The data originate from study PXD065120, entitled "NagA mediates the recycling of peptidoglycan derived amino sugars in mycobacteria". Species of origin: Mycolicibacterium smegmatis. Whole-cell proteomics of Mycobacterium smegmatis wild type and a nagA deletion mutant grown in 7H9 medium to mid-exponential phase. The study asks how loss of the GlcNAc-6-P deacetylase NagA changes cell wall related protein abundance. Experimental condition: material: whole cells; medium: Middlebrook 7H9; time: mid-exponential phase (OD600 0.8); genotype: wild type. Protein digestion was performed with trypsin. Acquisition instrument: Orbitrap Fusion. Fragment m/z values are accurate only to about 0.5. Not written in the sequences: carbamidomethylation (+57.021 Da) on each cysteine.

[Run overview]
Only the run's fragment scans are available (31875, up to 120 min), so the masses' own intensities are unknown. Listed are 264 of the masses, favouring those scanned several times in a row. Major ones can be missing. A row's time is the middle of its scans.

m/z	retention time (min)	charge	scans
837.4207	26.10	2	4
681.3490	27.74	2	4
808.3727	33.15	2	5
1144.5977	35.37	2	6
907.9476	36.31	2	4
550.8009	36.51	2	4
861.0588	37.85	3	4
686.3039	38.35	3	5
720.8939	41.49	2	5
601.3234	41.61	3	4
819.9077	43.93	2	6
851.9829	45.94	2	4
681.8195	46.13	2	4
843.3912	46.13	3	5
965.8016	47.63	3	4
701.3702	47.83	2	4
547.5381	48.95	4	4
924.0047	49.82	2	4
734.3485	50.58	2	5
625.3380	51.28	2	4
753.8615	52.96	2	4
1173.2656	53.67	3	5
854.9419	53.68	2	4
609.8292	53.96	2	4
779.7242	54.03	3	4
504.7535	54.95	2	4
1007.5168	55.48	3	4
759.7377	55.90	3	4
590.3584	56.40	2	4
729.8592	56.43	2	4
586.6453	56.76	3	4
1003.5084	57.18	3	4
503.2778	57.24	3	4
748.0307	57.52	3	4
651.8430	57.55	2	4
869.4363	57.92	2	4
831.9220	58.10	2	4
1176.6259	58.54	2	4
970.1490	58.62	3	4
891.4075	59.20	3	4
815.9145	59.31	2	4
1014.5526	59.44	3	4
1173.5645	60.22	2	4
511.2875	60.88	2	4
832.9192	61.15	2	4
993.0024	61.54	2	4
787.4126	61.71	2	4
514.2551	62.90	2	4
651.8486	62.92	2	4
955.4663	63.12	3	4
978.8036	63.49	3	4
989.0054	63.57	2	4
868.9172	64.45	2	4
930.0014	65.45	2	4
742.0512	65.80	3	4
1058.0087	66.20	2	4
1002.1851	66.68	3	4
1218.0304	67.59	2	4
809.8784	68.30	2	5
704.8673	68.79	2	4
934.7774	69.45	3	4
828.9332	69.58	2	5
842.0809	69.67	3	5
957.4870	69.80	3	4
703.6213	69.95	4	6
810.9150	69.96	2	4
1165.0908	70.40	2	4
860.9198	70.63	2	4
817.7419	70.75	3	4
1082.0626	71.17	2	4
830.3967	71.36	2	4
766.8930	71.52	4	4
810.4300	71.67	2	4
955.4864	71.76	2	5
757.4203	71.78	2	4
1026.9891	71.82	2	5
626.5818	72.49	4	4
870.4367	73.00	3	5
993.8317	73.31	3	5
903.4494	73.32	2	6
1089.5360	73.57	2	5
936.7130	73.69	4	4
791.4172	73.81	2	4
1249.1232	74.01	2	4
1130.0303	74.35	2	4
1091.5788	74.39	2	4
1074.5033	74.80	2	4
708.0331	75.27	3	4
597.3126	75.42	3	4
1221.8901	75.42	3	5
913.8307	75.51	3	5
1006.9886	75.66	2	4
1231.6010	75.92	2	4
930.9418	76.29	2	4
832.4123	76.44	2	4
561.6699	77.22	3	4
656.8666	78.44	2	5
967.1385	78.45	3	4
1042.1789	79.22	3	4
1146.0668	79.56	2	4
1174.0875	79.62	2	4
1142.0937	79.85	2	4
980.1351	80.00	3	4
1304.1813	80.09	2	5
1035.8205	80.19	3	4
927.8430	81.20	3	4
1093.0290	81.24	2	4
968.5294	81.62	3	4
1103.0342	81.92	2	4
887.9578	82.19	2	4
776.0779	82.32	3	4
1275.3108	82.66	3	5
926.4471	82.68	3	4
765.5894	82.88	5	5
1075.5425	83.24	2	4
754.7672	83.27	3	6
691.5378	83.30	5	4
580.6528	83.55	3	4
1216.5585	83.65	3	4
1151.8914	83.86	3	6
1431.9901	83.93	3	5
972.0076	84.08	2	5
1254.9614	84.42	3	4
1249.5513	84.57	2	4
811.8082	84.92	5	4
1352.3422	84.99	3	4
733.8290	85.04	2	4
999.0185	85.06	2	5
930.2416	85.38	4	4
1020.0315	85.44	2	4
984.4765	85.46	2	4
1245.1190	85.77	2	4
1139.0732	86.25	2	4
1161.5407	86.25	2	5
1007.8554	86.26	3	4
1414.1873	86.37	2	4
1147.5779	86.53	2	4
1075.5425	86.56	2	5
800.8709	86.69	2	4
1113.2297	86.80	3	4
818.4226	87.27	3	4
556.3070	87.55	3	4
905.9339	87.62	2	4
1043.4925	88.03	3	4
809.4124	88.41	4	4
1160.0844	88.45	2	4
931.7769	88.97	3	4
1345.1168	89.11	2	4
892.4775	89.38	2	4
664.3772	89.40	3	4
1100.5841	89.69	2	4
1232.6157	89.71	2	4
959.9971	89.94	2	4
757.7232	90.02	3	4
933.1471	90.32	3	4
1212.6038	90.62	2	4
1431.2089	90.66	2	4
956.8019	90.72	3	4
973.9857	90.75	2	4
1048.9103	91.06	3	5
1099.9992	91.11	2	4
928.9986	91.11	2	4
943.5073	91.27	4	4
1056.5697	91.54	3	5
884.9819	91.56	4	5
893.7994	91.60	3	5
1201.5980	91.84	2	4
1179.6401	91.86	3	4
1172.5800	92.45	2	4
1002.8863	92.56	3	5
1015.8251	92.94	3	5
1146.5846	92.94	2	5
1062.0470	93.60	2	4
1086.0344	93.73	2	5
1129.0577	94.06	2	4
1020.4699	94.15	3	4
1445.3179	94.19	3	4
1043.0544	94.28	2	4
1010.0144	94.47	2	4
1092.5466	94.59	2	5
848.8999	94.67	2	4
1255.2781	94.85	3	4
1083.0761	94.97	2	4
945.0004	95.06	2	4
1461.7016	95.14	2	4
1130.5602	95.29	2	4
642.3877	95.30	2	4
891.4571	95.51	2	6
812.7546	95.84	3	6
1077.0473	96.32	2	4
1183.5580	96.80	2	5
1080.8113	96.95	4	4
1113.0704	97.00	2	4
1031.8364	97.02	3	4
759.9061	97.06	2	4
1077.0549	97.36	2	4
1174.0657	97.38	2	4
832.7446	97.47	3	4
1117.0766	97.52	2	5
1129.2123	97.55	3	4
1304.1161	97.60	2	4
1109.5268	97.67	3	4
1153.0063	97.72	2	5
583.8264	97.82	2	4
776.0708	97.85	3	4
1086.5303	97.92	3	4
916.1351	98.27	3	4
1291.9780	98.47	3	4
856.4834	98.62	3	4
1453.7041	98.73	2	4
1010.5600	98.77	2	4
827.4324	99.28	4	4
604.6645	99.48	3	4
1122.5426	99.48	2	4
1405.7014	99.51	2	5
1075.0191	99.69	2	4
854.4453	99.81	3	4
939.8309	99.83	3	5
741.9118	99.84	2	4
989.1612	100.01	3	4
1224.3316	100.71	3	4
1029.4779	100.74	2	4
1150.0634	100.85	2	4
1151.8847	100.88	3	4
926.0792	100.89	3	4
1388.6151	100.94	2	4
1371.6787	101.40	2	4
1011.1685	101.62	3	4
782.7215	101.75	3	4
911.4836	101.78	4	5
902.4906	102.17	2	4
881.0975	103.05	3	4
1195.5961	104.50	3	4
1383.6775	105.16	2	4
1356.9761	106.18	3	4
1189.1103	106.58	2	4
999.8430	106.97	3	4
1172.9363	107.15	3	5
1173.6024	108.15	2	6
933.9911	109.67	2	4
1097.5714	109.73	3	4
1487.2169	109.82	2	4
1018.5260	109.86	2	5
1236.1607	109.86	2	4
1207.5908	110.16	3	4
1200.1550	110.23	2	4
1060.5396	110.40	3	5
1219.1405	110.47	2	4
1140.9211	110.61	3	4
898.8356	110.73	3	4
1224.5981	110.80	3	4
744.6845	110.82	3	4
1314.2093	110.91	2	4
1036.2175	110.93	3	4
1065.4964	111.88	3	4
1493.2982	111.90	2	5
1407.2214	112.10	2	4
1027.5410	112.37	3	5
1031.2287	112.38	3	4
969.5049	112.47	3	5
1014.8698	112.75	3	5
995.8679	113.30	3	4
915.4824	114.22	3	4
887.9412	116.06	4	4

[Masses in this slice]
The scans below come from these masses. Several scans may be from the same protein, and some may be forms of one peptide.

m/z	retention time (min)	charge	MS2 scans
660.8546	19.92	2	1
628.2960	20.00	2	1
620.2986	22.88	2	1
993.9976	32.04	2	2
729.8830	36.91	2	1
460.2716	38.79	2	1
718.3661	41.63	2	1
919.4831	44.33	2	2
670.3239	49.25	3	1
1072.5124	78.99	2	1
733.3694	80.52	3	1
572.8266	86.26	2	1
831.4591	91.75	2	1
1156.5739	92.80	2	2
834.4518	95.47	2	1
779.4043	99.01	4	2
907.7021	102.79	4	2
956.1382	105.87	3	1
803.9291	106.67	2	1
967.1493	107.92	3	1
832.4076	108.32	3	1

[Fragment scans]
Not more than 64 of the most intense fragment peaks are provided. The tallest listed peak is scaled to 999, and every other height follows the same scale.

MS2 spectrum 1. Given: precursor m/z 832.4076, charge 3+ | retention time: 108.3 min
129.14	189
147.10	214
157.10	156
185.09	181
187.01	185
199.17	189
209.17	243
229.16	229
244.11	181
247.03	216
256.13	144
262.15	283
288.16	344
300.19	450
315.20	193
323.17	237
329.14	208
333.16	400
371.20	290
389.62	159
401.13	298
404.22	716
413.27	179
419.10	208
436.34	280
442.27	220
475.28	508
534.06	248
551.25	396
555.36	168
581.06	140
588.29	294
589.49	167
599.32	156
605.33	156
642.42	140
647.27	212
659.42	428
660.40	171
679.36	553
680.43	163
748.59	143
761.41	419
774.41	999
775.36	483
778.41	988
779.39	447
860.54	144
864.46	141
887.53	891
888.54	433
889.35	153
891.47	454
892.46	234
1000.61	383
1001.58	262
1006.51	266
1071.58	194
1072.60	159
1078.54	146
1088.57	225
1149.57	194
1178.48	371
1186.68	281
Peptide: AHNLDQVLDGDMDALLDALAAADK
Posterior probability: 99%
Protein: Peptide chain release factor 1 (prfA, A0R214)
Assignments:
147.10 y1 +K
262.15 y2 +D
333.16 y3 +A
404.22 y4 +A
475.28 y5 +A
588.29 y6 +L
659.42 y7 +A
774.41 y8 +D
887.53 y9 +L
1000.61 y10 +L
1071.58 y11 +A
1186.68 y12 +D
209.17 b2 +AH
323.17 b3 +N
436.34 b4 +L
551.25 b5 +D
679.36 b6 +Q
778.41 b7 +V
389.62 b7^2+
891.47 b8 +L
1006.51 b9 +D
1178.48 b11 +GD
748.59 b14^2+ +MDA
129.14 y1-H2O
244.11 y2-H2O
315.20 y3-H2O
761.41 b7-NH3
660.40 y7 isotope
680.43 b6 isotope
775.36 y8 isotope
779.39 b7 isotope
888.54 y9 isotope
892.46 b8 isotope
1001.58 y10 isotope
1072.60 y11 isotope

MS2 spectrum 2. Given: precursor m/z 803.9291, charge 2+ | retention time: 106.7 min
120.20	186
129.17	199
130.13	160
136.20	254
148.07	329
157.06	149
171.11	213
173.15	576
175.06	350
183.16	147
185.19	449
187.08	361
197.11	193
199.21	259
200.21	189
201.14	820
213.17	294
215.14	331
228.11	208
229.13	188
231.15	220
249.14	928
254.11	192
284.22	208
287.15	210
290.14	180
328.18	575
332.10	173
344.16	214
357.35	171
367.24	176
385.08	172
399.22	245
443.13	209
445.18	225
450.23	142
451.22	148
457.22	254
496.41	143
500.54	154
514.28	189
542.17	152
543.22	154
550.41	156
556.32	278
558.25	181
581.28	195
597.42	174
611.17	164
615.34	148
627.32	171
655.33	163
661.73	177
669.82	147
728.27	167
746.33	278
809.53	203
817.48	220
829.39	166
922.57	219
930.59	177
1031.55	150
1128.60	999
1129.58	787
Peptide: SLMFPTLASLIEER
Posterior probability: 99%
Protein: Amidohydrolase 2 (MSMEI_4651, I7FI93)
Assignments:
175.06 y1 +R
746.33 y6
817.48 y7 +A
930.59 y8 +L
1031.55 y9 +T
1128.60 y10 +P
201.14 b2 +SL
332.10 b3 +M
157.06 y1-H2O
287.15 y2-NH3
183.16 b2-H2O
558.25 b5-H2O
173.15 a2
451.22 a4
120.20 Imm-F
1129.58 y10 isotope

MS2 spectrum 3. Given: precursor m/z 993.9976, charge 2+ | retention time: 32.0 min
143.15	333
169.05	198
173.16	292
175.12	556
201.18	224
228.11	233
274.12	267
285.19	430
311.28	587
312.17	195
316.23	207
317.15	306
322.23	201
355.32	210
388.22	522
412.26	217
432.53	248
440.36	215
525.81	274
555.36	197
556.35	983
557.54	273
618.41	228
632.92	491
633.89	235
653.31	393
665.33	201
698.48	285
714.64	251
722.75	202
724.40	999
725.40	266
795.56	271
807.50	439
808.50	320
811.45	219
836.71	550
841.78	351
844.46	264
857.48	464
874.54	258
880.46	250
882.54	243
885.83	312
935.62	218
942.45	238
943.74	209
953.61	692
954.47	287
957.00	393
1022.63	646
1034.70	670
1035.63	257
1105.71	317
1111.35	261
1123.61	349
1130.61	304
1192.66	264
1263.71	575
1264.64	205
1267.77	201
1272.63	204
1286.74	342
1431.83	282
Peptide: SIDGTVQYTPLHKDDAAR
Posterior probability: 99%
Protein: Ribosomal-protein-alanine acetyltransferase (rimI, A0QSS0)
Assignments:
175.12 y1 +R
317.15 y3 +AA
1022.63 y9
1123.61 y10 +T
1286.74 y11 +Y
836.71 y15^2+
201.18 b2 +SI
316.23 b3 +D
228.11 y2-H2O
355.32 b4-H2O
555.36 b6-H2O
173.16 a2

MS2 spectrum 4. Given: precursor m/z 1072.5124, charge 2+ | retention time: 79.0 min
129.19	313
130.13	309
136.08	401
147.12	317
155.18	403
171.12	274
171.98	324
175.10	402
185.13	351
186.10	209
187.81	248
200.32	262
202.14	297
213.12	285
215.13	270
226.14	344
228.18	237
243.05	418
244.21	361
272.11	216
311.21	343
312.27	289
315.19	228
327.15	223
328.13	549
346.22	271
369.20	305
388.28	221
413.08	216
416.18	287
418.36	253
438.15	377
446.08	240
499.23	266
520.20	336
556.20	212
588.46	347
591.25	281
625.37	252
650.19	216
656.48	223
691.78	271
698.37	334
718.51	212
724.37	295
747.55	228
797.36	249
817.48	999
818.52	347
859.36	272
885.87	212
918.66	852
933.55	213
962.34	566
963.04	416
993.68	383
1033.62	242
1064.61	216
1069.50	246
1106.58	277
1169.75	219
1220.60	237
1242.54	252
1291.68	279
Peptide: LGGGAPSLAEANLMDAEEAAEK
Posterior probability: 90%
Protein: Acyltransferase family protein (MSMEG_6409, A0R634)
Assignments:
147.12 y1 +K
418.36 y4 +AAE
747.55 y7 +AEE
993.68 y9 +MD
1106.58 y10 +L
1220.60 y11 +N
1291.68 y12 +A
171.12 b2 +LG
228.18 b3 +G
724.37 b9
129.19 y1-H2O
200.32 a3
625.37 a8

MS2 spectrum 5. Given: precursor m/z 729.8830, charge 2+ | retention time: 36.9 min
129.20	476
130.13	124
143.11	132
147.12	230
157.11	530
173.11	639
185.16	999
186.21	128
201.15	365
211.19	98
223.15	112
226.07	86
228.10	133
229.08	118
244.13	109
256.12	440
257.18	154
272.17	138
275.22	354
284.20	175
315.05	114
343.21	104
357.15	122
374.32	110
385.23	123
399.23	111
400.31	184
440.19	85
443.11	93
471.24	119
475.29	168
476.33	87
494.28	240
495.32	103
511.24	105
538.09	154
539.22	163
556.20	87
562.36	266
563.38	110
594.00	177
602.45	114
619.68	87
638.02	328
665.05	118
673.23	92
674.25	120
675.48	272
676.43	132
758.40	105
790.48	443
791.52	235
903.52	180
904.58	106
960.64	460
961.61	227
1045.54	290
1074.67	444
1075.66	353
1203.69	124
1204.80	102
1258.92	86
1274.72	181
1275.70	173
Compared with scan 3, this peptide measures about 528.23 Da lighter. Shared peaks include scan 3's b2. Shifted by that mass: that scan's y9 to 494.28 (y4 here), y11 to 758.40 (y6 here).
Peptide: SIDGTVQYTPLHK
Posterior probability: 90%
Protein: Ribosomal-protein-alanine acetyltransferase (rimI, A0QSS0)
Assignments:
147.12 y1 +K
284.20 y2 +H
494.28 y4 +PL
758.40 y6 +YT
201.15 b2 +SI
129.20 y1-H2O
1045.54 b10-NH3
173.11 a2
495.32 y4 isotope

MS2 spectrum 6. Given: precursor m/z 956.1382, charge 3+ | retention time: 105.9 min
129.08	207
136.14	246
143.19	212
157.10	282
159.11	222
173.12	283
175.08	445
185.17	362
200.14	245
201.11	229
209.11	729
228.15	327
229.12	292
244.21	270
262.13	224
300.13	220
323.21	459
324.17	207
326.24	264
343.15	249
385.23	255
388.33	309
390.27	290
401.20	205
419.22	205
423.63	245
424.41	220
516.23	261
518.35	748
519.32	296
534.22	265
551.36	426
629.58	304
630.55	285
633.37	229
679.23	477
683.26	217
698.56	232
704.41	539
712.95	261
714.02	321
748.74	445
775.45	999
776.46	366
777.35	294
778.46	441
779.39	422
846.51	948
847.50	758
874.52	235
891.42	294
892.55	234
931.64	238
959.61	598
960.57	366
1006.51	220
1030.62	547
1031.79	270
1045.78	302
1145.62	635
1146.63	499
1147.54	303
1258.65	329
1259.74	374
Compared with scan 1, this peptide measures about 371.19 Da heavier. Recurring here: that scan's b2, b3, b5, b6, b7, b8, b9 and b14^2+. Moved by the same mass: that scan's y1 to 518.35 (y4 here), y2 to 633.37 (y5 here), y3 to 704.41 (y6 here), y4 to 775.45 (y7 here), y5 to 846.51 (y8 here).
Peptide: AHNLDQVLDGDMDALLDALAAADKQSR
Posterior probability: 99%
Protein: Peptide chain release factor 1 (prfA, A0R214)
Assignments:
175.08 y1 +R
262.13 y2 +S
390.27 y3 +Q
518.35 y4 +K
633.37 y5 +D
704.41 y6 +A
775.45 y7 +A
388.33 y7^2+
846.51 y8 +A
959.61 y9 +L
1030.62 y10 +A
1145.62 y11 +D
1258.65 y12 +L
209.11 b2 +AH
323.21 b3 +N
551.36 b5 +LD
679.23 b6 +Q
778.46 b7 +V
891.42 b8 +L
1006.51 b9 +D
748.74 b14^2+
157.10 y1-H2O
244.21 y2-H2O
419.22 b4-NH3
534.22 b5-NH3
874.52 b8-NH3
712.95 b13^2+ or y14-H2O^2+
519.32 y4 isotope
776.46 y7 isotope
960.57 y9 isotope
1031.79 y10 isotope
1146.63 y11 isotope

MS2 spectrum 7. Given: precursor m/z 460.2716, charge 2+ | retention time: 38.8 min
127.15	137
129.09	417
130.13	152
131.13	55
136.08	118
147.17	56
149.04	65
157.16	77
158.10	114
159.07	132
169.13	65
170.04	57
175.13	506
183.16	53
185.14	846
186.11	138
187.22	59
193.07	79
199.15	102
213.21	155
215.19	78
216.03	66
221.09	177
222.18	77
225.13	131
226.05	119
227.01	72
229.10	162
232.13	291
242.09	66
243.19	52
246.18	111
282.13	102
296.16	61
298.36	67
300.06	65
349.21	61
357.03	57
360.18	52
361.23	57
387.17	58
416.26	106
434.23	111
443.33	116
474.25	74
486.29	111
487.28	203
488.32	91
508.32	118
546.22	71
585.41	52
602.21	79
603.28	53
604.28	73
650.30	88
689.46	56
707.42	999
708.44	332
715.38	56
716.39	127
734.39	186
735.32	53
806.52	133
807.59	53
Peptide: LVGYAGIAR
Posterior probability: 99%
Protein: Ribosomal-protein-alanine acetyltransferase (rimI, A0QSS0)
Assignments:
175.13 y1 +R
246.18 y2 +A
416.26 y4 +GI
487.28 y5 +A
650.30 y6 +Y
707.42 y7 +G
806.52 y8 +V
213.21 b2 +LV
157.16 y1-H2O
158.10 y1-NH3
229.10 y2-NH3
486.29 b5-H2O
185.14 a2
136.08 Imm-Y
488.32 y5 isotope
708.44 y7 isotope
807.59 y8 isotope

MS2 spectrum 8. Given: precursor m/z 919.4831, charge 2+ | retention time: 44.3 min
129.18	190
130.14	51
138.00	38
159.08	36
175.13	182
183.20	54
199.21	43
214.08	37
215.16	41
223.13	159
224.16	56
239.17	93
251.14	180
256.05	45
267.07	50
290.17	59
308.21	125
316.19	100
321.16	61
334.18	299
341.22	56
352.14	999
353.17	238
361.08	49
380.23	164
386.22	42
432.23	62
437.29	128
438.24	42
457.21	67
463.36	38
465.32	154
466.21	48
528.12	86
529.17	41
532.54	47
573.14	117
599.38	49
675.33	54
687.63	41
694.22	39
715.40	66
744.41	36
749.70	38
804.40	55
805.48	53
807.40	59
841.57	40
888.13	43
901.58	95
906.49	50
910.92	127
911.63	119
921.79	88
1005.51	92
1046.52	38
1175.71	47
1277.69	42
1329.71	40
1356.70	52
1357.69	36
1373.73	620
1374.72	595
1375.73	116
Peptide: ITHLPTGIVVTCQNER
Posterior probability: 99%
Protein: Peptide chain release factor 1 (prfA, A0R214)
Assignments:
175.13 y1 +R
807.40 y6
906.49 y7 +V
1005.51 y8 +V
1175.71 y10 +GI
1373.73 y12 +PT
215.16 b2 +IT
352.14 b3 +H
465.32 b4 +L
1356.70 y12-NH3
334.18 b3-H2O
437.29 a4
353.17 b3 isotope
466.21 b4 isotope
1357.69 y12-NH3 isotope
1374.72 y12 isotope

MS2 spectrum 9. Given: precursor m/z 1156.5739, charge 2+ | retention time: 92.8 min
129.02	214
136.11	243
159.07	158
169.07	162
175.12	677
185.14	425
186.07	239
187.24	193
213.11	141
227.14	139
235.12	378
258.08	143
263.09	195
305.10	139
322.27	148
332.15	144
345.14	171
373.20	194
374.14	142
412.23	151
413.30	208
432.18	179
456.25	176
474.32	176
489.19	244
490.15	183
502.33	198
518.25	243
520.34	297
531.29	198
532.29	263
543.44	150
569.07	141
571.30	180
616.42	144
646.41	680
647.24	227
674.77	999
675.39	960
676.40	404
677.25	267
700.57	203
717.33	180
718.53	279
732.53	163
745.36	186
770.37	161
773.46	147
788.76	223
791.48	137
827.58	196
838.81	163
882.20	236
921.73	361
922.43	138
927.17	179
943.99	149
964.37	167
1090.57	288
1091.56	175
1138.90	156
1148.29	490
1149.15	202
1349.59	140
Peptide: YVASESVLDELEGEDRVVFR
Posterior probability: 99%
Protein: Phosphoribosylformylglycinamidine synthase subunit PurQ (purQ, I7FTA1)
Assignments:
175.12 y1 +R
322.27 y2 +F
520.34 y4 +VV
791.48 y6 +DR
674.77 y11^2+
732.53 y12^2+ +D
882.20 y15^2+ +SVL
263.09 b2 +YV
964.37 b9
305.10 y2-NH3
502.33 y4-H2O
773.46 y6-H2O
532.29 b5-H2O
235.12 a2

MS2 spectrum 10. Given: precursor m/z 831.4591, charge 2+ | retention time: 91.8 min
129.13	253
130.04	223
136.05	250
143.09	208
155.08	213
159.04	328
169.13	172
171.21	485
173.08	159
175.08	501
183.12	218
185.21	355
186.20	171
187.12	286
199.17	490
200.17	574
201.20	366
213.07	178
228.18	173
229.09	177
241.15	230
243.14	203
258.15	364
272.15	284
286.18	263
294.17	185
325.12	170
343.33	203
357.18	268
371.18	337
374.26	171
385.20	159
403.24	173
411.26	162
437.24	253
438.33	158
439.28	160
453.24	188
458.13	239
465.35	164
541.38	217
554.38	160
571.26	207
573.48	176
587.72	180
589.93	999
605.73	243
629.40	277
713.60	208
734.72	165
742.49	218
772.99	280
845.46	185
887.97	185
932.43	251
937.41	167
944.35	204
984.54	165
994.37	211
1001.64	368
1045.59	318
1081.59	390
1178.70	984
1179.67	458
Peptide: VVGDLPPLELPEVER
Posterior probability: 99%
Protein: Lipid II isoglutaminyl synthase (glutamine-hydrolyzing) subunit GatD (gatD, A0R5Q8)
Assignments:
175.08 y1 +R
403.24 y3 +VE
629.40 y5 +PE
742.49 y6 +L
984.54 y8 +LE
1081.59 y9 +P
541.38 y9^2+
1178.70 y10 +P
589.93 y10^2+
199.17 b2 +VV
371.18 b4 +GD
286.18 y2-H2O
385.20 y3-H2O
171.21 a2
228.18 a3
1179.67 y10 isotope

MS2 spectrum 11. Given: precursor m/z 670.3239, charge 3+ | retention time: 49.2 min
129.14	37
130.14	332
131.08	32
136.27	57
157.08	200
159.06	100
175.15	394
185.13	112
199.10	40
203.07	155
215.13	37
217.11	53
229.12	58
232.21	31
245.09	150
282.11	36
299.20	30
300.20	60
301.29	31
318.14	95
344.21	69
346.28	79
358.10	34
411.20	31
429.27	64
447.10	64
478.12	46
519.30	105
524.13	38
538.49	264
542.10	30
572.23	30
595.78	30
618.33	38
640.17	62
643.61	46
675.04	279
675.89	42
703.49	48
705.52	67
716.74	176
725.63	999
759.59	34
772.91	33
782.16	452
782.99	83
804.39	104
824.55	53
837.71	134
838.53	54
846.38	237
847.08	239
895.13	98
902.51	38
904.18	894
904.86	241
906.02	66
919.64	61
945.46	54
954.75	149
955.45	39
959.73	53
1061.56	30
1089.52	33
Peptide: TTDEITGTDRDVSVGTWR
Posterior probability: 99%
Protein: L-ectoine synthase (ectC, A0QZ51)
Assignments:
175.15 y1 +R
519.30 y4 +GTW
618.33 y5 +V
705.52 y6 +S
804.39 y7 +V
538.49 y9^2+ +RD
595.78 y10^2+ +D
675.04 y12^2+ +GT
725.63 y13^2+ +T
782.16 y14^2+ +I
846.38 y15^2+ +E
904.18 y16^2+ +D
954.75 y17^2+ +T
203.07 b2 +TT
318.14 b3 +D
447.10 b4 +E
157.08 y1-H2O
902.51 y8-NH3
895.13 y16-H2O^2+
185.13 b2-H2O
300.20 b3-H2O
159.06 Imm-W

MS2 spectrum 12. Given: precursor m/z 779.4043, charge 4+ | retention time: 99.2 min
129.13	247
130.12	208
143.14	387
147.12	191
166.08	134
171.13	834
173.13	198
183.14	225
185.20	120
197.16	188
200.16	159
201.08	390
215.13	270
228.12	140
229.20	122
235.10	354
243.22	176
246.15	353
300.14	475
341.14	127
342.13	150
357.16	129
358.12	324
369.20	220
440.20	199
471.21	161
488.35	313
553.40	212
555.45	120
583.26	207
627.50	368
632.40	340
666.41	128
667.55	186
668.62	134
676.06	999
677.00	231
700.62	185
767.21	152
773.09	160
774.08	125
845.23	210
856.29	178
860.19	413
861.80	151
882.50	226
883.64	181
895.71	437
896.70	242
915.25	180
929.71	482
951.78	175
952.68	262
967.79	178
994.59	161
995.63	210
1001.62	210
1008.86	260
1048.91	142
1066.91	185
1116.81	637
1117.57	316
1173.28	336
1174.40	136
Peptide: VAELDNQLTDLLAPRDPHDADDIVLEVK
Posterior probability: 99%
Protein: Peptide chain release factor 1 (prfA, A0R214)
Assignments:
147.12 y1 +K
246.15 y2 +V
488.35 y4 +LE
700.62 y6 +IV
1001.62 y9 +ADD
627.50 y11^2+ +HD
676.06 y12^2+ +P
860.19 y15^2+ +PRD
895.71 y16^2+ +A
1008.86 y18^2+ +LL
1116.81 y20^2+ +TD
1173.28 y21^2+ +L
171.13 b2 +VA
300.14 b3 +E
129.13 y1-H2O
143.14 a2

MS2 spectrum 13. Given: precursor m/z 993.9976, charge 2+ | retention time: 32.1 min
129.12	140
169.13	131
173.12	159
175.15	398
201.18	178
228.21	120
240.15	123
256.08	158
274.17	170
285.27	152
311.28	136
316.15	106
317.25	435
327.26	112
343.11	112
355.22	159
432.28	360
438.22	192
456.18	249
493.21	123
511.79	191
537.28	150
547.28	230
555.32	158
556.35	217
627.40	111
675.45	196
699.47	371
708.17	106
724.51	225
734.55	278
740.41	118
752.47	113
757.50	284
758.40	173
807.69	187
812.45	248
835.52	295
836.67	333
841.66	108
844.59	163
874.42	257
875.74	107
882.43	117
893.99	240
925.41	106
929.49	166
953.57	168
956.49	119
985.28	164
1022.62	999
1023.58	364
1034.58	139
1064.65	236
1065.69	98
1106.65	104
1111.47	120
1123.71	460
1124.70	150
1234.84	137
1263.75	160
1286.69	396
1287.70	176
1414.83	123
The same precursor as scan 3 and at about the same time. Recurring here: that scan's b2, b3, y1, y3, y9, y10, y11 and y15^2+.
Peptide: SIDGTVQYTPLHKDDAAR
Posterior probability: 99%
Protein: Ribosomal-protein-alanine acetyltransferase (rimI, A0QSS0)
Assignments:
175.15 y1 +R
317.25 y3 +AA
432.28 y4 +D
547.28 y5 +D
675.45 y6 +K
812.45 y7 +H
925.41 y8 +L
1022.62 y9 +P
511.79 y9^2+
1123.71 y10 +T
1286.69 y11 +Y
1414.83 y12 +Q
708.17 y12^2+
757.50 y13^2+ +V
836.67 y15^2+ +GT
893.99 y16^2+ +D
201.18 b2 +SI
316.15 b3 +D
228.21 y2-H2O
1106.65 y10-NH3
355.22 b4-H2O
456.18 b5-H2O
555.32 b6-H2O
173.12 a2
1034.58 a10
985.28 parent-H2O^2+
1023.58 y9 isotope
1124.70 y10 isotope
1287.70 y11 isotope

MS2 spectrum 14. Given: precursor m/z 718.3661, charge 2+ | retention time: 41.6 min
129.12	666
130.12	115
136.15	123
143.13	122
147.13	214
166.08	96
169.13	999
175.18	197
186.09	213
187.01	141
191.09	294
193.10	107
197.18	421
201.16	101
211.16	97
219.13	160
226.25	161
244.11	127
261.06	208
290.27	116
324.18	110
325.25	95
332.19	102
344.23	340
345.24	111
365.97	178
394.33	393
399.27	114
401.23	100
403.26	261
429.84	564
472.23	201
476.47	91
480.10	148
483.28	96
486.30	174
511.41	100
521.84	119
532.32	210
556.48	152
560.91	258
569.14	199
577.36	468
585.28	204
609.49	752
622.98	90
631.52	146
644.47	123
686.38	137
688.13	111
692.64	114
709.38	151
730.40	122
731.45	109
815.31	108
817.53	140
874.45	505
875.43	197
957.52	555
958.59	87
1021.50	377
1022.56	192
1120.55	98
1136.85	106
Peptide: FAPVM[Oxidation]GSVVEAANK
Posterior probability: 99%
Protein: Phosphoribosylformylglycinamidine synthase subunit PurQ (purQ, I7FTA1)
Assignments:
147.13 y1 +K
261.06 y2 +N
332.19 y3 +A
403.26 y4 +A
532.32 y5 +E
730.40 y7 +VV
365.97 y7^2+
817.53 y8 +S
874.45 y9 +G
1021.50 y10 +M[Oxidation]
511.41 y10^2+
1120.55 y11 +V
560.91 y11^2+
609.49 y12^2+ +P
219.13 b2 +FA
129.12 y1-H2O
244.11 y2-NH3
201.16 b2-H2O
191.09 a2
709.38 parent-H2O^2+
875.43 y9 isotope
1022.56 y10 isotope

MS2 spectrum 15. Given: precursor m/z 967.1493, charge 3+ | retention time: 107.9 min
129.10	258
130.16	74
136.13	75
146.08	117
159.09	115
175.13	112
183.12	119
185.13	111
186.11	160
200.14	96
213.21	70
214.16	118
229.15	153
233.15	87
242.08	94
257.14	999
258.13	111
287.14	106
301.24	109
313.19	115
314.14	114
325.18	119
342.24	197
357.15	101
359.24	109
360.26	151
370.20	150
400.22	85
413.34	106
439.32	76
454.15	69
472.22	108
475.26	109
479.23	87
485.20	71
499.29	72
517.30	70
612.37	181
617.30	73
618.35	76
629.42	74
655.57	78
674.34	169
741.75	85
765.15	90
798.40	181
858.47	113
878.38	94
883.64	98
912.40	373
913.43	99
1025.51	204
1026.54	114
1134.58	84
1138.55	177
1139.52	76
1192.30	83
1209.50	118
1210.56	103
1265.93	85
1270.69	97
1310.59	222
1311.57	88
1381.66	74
Peptide: AGQIFDDTSAQLVATATALLNWHDNAR
Posterior probability: 99%
Protein: NAD(+) diphosphatase (MSMEG_1946, A0QTS4)
Assignments:
175.13 y1 +R
360.26 y3 +NA
475.26 y4 +D
612.37 y5 +H
798.40 y6 +W
912.40 y7 +N
1025.51 y8 +L
1138.55 y9 +L
1209.50 y10 +A
1310.59 y11 +T
1381.66 y12 +A
741.75 y13^2+ +T
883.64 y16^2+ +LVA
1192.30 y22^2+
1265.93 y23^2+ +F
129.10 b2 +AG
257.14 b3 +Q
370.20 b4 +I
517.30 b5 +F
1270.69 b24^2+
499.29 b5-H2O
229.15 a3 or y2-NH3
342.24 y3-H2O or a4
1134.58 b11 or y21^2+
159.09 Imm-W
913.43 y7 isotope
1139.52 y9 isotope
1210.56 y10 isotope
1311.57 y11 isotope

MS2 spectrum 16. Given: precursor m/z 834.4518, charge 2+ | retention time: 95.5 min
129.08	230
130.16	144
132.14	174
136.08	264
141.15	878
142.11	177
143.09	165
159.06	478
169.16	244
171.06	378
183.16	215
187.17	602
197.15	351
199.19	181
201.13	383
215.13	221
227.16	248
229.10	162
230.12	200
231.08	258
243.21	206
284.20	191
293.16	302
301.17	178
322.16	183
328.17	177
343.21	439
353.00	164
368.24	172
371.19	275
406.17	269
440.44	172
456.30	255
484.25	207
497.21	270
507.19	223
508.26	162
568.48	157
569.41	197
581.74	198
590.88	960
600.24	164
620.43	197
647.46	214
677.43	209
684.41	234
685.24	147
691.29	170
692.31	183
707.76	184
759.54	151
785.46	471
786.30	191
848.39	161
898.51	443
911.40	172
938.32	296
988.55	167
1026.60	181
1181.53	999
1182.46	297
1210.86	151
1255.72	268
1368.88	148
Peptide: VAELDNQLTDLLAPR
Posterior probability: 99%
Protein: Peptide chain release factor 1 (prfA, A0R214)
Assignments:
343.21 y3 +APR
456.30 y4 +L
569.41 y5 +L
684.41 y6 +D
785.46 y7 +T
898.51 y8 +L
1026.60 y9 +Q
1255.72 y11 +DN
1368.88 y12 +L
171.06 b2 +VA
786.30 y7 isotope

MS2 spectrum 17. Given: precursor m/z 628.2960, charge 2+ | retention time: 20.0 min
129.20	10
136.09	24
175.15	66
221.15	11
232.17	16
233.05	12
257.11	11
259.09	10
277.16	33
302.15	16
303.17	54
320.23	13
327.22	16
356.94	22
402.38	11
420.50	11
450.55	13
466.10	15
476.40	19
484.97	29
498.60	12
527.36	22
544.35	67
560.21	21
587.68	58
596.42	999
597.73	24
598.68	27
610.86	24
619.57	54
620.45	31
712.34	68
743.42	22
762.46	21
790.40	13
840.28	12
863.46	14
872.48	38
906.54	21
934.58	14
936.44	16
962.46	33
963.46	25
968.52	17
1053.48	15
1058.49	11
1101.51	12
Peptide: YRENLNGSM[Oxidation]R
Posterior probability: 90%
Protein: Phosphoribosylformylglycinamidine synthase subunit PurQ (purQ, I7FTA1)
Assignments:
175.15 y1 +R
303.17 b2-NH3
762.46 a6
906.54 a8

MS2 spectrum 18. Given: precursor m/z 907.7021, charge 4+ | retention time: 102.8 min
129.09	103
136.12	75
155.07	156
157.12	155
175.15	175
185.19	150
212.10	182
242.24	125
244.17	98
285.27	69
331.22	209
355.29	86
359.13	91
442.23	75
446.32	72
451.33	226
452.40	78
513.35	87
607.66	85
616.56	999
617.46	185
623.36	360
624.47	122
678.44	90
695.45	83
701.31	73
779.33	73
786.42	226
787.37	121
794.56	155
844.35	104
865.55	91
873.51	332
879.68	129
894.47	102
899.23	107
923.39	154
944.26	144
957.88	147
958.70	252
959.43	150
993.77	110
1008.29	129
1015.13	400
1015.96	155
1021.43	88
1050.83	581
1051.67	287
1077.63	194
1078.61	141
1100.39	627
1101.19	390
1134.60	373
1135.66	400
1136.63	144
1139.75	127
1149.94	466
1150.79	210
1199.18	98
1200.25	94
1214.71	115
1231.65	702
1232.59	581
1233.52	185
Peptide: LAGAEAVSLWHADADLHGVDAVVVPGGFSYGDYLR
Posterior probability: 99%
Protein: Phosphoribosylformylglycinamidine synthase subunit PurQ (purQ, I7FTA1)
Assignments:
175.15 y1 +R
451.33 y3 +YL
623.36 y5 +GD
786.42 y6 +Y
873.51 y7 +S
1077.63 y9 +GF
1134.60 y10 +G
1231.65 y11 +P
616.56 y11^2+
185.19 b2 +LA
242.24 b3 +G
442.23 b5 +AE
513.35 b6 +A
1135.66 b11
879.68 b17^2+
957.88 b19^2+ +GV
1015.13 b20^2+ +D
1050.83 b21^2+ +A
1100.39 b22^2+ +V
1149.94 b23^2+ +V
1199.18 b24^2+ +V
794.56 b9-H2O
285.27 a4
899.23 b18-H2O^2+ or y17-NH3^2+
136.12 Imm-Y
452.40 y3 isotope
624.47 y5 isotope
787.37 y6 isotope
1078.61 y9 isotope
1136.63 b11 isotope
1232.59 y11 isotope

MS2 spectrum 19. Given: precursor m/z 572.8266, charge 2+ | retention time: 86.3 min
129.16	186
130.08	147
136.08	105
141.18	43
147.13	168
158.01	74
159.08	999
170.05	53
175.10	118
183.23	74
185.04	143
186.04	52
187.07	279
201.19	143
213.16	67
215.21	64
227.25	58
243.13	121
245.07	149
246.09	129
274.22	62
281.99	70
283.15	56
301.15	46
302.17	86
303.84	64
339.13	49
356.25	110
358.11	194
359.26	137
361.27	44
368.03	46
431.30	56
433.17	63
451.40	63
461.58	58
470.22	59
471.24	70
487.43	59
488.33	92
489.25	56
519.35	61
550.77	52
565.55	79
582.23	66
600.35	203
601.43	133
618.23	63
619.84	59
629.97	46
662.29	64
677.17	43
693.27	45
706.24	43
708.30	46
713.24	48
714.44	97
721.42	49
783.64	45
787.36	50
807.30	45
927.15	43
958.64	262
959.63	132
Peptide: SVDELLEIVK
Posterior probability: 99%
Protein: Spermidine/putrescine import ATP-binding protein PotA (potA, A0QXF4)
Assignments:
147.13 y1 +K
359.26 y3 +IV
488.33 y4 +E
601.43 y5 +L
714.44 y6 +L
958.64 y8 +DE
187.07 b2 +SV
302.17 b3 +D
431.30 b4 +E
129.16 y1-H2O
470.22 y4-H2O
159.08 a2
274.22 a3
959.63 y8 isotope

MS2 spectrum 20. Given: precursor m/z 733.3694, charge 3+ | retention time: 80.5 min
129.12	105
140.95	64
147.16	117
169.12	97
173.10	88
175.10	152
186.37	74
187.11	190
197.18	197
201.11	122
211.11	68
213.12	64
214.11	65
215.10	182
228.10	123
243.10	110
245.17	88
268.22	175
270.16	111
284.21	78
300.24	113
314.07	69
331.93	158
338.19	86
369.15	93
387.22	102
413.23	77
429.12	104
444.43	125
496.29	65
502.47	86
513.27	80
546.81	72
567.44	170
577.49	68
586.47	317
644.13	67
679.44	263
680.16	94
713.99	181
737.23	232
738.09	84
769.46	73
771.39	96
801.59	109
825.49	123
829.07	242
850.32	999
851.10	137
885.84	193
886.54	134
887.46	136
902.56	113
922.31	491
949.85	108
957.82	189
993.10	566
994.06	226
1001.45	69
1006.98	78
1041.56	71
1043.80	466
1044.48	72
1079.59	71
Peptide: ADLEAPEDADLGTEVLDLRR
Posterior probability: 99%
Protein: NAD(+) diphosphatase (MSMEG_1946, A0QTS4)
Assignments:
175.10 y1 +R
444.43 y3 +LR
771.39 y6 +VLD
1001.45 y8 +TE
586.47 y10^2+ +LG
644.13 y11^2+ +D
679.44 y12^2+ +A
737.23 y13^2+ +D
801.59 y14^2+ +E
850.32 y15^2+ +P
885.84 y16^2+ +A
1006.98 y18^2+ +LE
187.11 b2 +AD
300.24 b3 +L
429.12 b4 +E
1041.56 y9-NH3
577.49 y10-H2O^2+
169.12 b2-H2O

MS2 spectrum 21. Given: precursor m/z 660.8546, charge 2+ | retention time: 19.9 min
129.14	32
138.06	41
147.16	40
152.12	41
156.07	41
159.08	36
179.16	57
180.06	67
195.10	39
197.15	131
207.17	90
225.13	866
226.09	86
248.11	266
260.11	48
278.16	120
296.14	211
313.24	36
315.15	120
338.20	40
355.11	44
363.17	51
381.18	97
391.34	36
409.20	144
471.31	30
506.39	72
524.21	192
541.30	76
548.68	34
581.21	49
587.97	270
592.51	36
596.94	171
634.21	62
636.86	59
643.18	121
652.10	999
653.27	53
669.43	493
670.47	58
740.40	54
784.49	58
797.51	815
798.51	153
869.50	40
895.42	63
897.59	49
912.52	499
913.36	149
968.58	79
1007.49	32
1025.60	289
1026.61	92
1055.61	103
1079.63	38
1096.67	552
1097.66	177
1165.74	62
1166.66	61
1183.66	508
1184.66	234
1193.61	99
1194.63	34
Peptide: HSAIDGAPTRPAK
Posterior probability: 99%
Protein: NAD(+) diphosphatase (MSMEG_1946, A0QTS4)
Assignments:
147.16 y1 +K
315.15 y3 +PA
471.31 y4 +R
669.43 y6 +PT
740.40 y7 +A
797.51 y8 +G
912.52 y9 +D
1025.60 y10 +I
1096.67 y11 +A
1183.66 y12 +S
592.51 y12^2+
225.13 b2 +HS
296.14 b3 +A
409.20 b4 +I
524.21 b5 +D
581.21 b6 +G
587.97 b12^2+
129.14 y1-H2O
895.42 y9-NH3
1007.49 y10-H2O
1079.63 y11-NH3
1165.74 y12-H2O
207.17 b2-H2O
278.16 b3-H2O
391.34 b4-H2O
506.39 b5-H2O
634.21 b7-H2O
197.15 a2
381.18 a4
652.10 parent-H2O^2+
670.47 y6 isotope
798.51 y8 isotope
913.36 y9 isotope
1026.61 y10 isotope
1097.66 y11 isotope
1184.66 y12 isotope

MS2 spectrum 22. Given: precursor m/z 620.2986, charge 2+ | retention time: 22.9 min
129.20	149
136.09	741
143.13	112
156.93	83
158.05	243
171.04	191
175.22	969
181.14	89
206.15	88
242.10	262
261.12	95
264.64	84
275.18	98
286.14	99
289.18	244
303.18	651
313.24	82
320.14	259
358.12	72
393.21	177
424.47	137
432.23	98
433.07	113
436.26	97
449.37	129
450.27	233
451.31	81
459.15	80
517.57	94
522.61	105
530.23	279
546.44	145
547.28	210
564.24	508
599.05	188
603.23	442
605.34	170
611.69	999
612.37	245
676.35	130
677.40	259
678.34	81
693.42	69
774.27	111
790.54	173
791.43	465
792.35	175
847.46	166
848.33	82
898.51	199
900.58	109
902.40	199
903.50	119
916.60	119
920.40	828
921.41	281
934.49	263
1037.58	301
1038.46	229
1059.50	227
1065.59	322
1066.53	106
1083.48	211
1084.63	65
Peptide: YRENLNGSMR
Posterior probability: 99%
Protein: Phosphoribosylformylglycinamidine synthase subunit PurQ (purQ, I7FTA1)
Assignments:
175.22 y1 +R
393.21 y3 +SM
450.27 y4 +G
564.24 y5 +N
677.40 y6 +L
791.43 y7 +N
920.40 y8 +E
320.14 b2 +YR
449.37 b3 +E
676.35 b5 +NL
790.54 b6 +N
847.46 b7 +G
934.49 b8 +S
1065.59 b9 +M
158.05 y1-NH3
289.18 y2-NH3
547.28 y5-NH3
1059.50 y9-NH3
303.18 b2-NH3
916.60 b8-H2O
432.23 b3-NH3 or y4-H2O
611.69 parent-H2O^2+
451.31 y4 isotope
678.34 y6 isotope
792.35 y7 isotope
848.33 b7 isotope
921.41 y8 isotope
1066.53 b9 isotope

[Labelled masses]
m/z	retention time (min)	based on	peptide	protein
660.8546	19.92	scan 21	HSAIDGAPTRPAK	NAD(+) diphosphatase (A0QTS4)
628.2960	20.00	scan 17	YRENLNGSM[Oxidation]R	purQ
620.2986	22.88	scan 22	YRENLNGSMR	purQ
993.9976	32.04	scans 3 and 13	SIDGTVQYTPLHKDDAAR	rimI
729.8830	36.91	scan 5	SIDGTVQYTPLHK	rimI
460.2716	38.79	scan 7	LVGYAGIAR	rimI
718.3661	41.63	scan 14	FAPVM[Oxidation]GSVVEAANK	purQ
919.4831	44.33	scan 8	ITHLPTGIVVTCQNER	prfA
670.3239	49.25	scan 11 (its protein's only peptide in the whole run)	TTDEITGTDRDVSVGTWR	ectC (rests on one peptide)
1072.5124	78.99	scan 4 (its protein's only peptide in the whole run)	LGGGAPSLAEANLMDAEEAAEK	Acyltransferase family protein (A0R634) (rests on one peptide)
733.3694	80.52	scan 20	ADLEAPEDADLGTEVLDLRR	NAD(+) diphosphatase (A0QTS4)
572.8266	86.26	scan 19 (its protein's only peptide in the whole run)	SVDELLEIVK	potA (rests on one peptide)
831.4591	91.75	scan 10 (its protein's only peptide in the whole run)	VVGDLPPLELPEVER	gatD (rests on one peptide)
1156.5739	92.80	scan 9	YVASESVLDELEGEDRVVFR	purQ
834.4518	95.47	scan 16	VAELDNQLTDLLAPR	prfA
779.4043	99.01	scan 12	VAELDNQLTDLLAPRDPHDADDIVLEVK	prfA
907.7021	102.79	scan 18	LAGAEAVSLWHADADLHGVDAVVVPGGFSYGDYLR	purQ
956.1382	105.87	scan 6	AHNLDQVLDGDMDALLDALAAADKQSR	prfA
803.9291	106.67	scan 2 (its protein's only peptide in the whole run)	SLMFPTLASLIEER	Amidohydrolase 2 (I7FI93) (rests on one peptide)
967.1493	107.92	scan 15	AGQIFDDTSAQLVATATALLNWHDNAR	NAD(+) diphosphatase (A0QTS4)
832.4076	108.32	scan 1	AHNLDQVLDGDMDALLDALAAADK	prfA

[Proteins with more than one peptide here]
- Scans 1, 6, 8, 12 and 16: 5 peptides of Peptide chain release factor 1 (prfA, A0R214). These scans cover residues 87-114, 249-264 and 329-355 of its 359 residues.
- Scans 3, 5, 7 and 13: 3 peptides of Ribosomal-protein-alanine acetyltransferase (rimI, A0QSS0). These scans cover residues 2-19 and 59-67 of its 158 residues.
- Scans 9, 14, 17, 18 and 22: 4 peptides of Phosphoribosylformylglycinamidine synthase subunit PurQ (purQ, I7FTA1). These scans cover residues 25-59, 66-79 and 148-177 of its 224 residues.
- Scans 15, 20 and 21: 3 peptides of NAD(+) diphosphatase (MSMEG_1946, A0QTS4). These scans cover residues 91-150 of its 311 residues.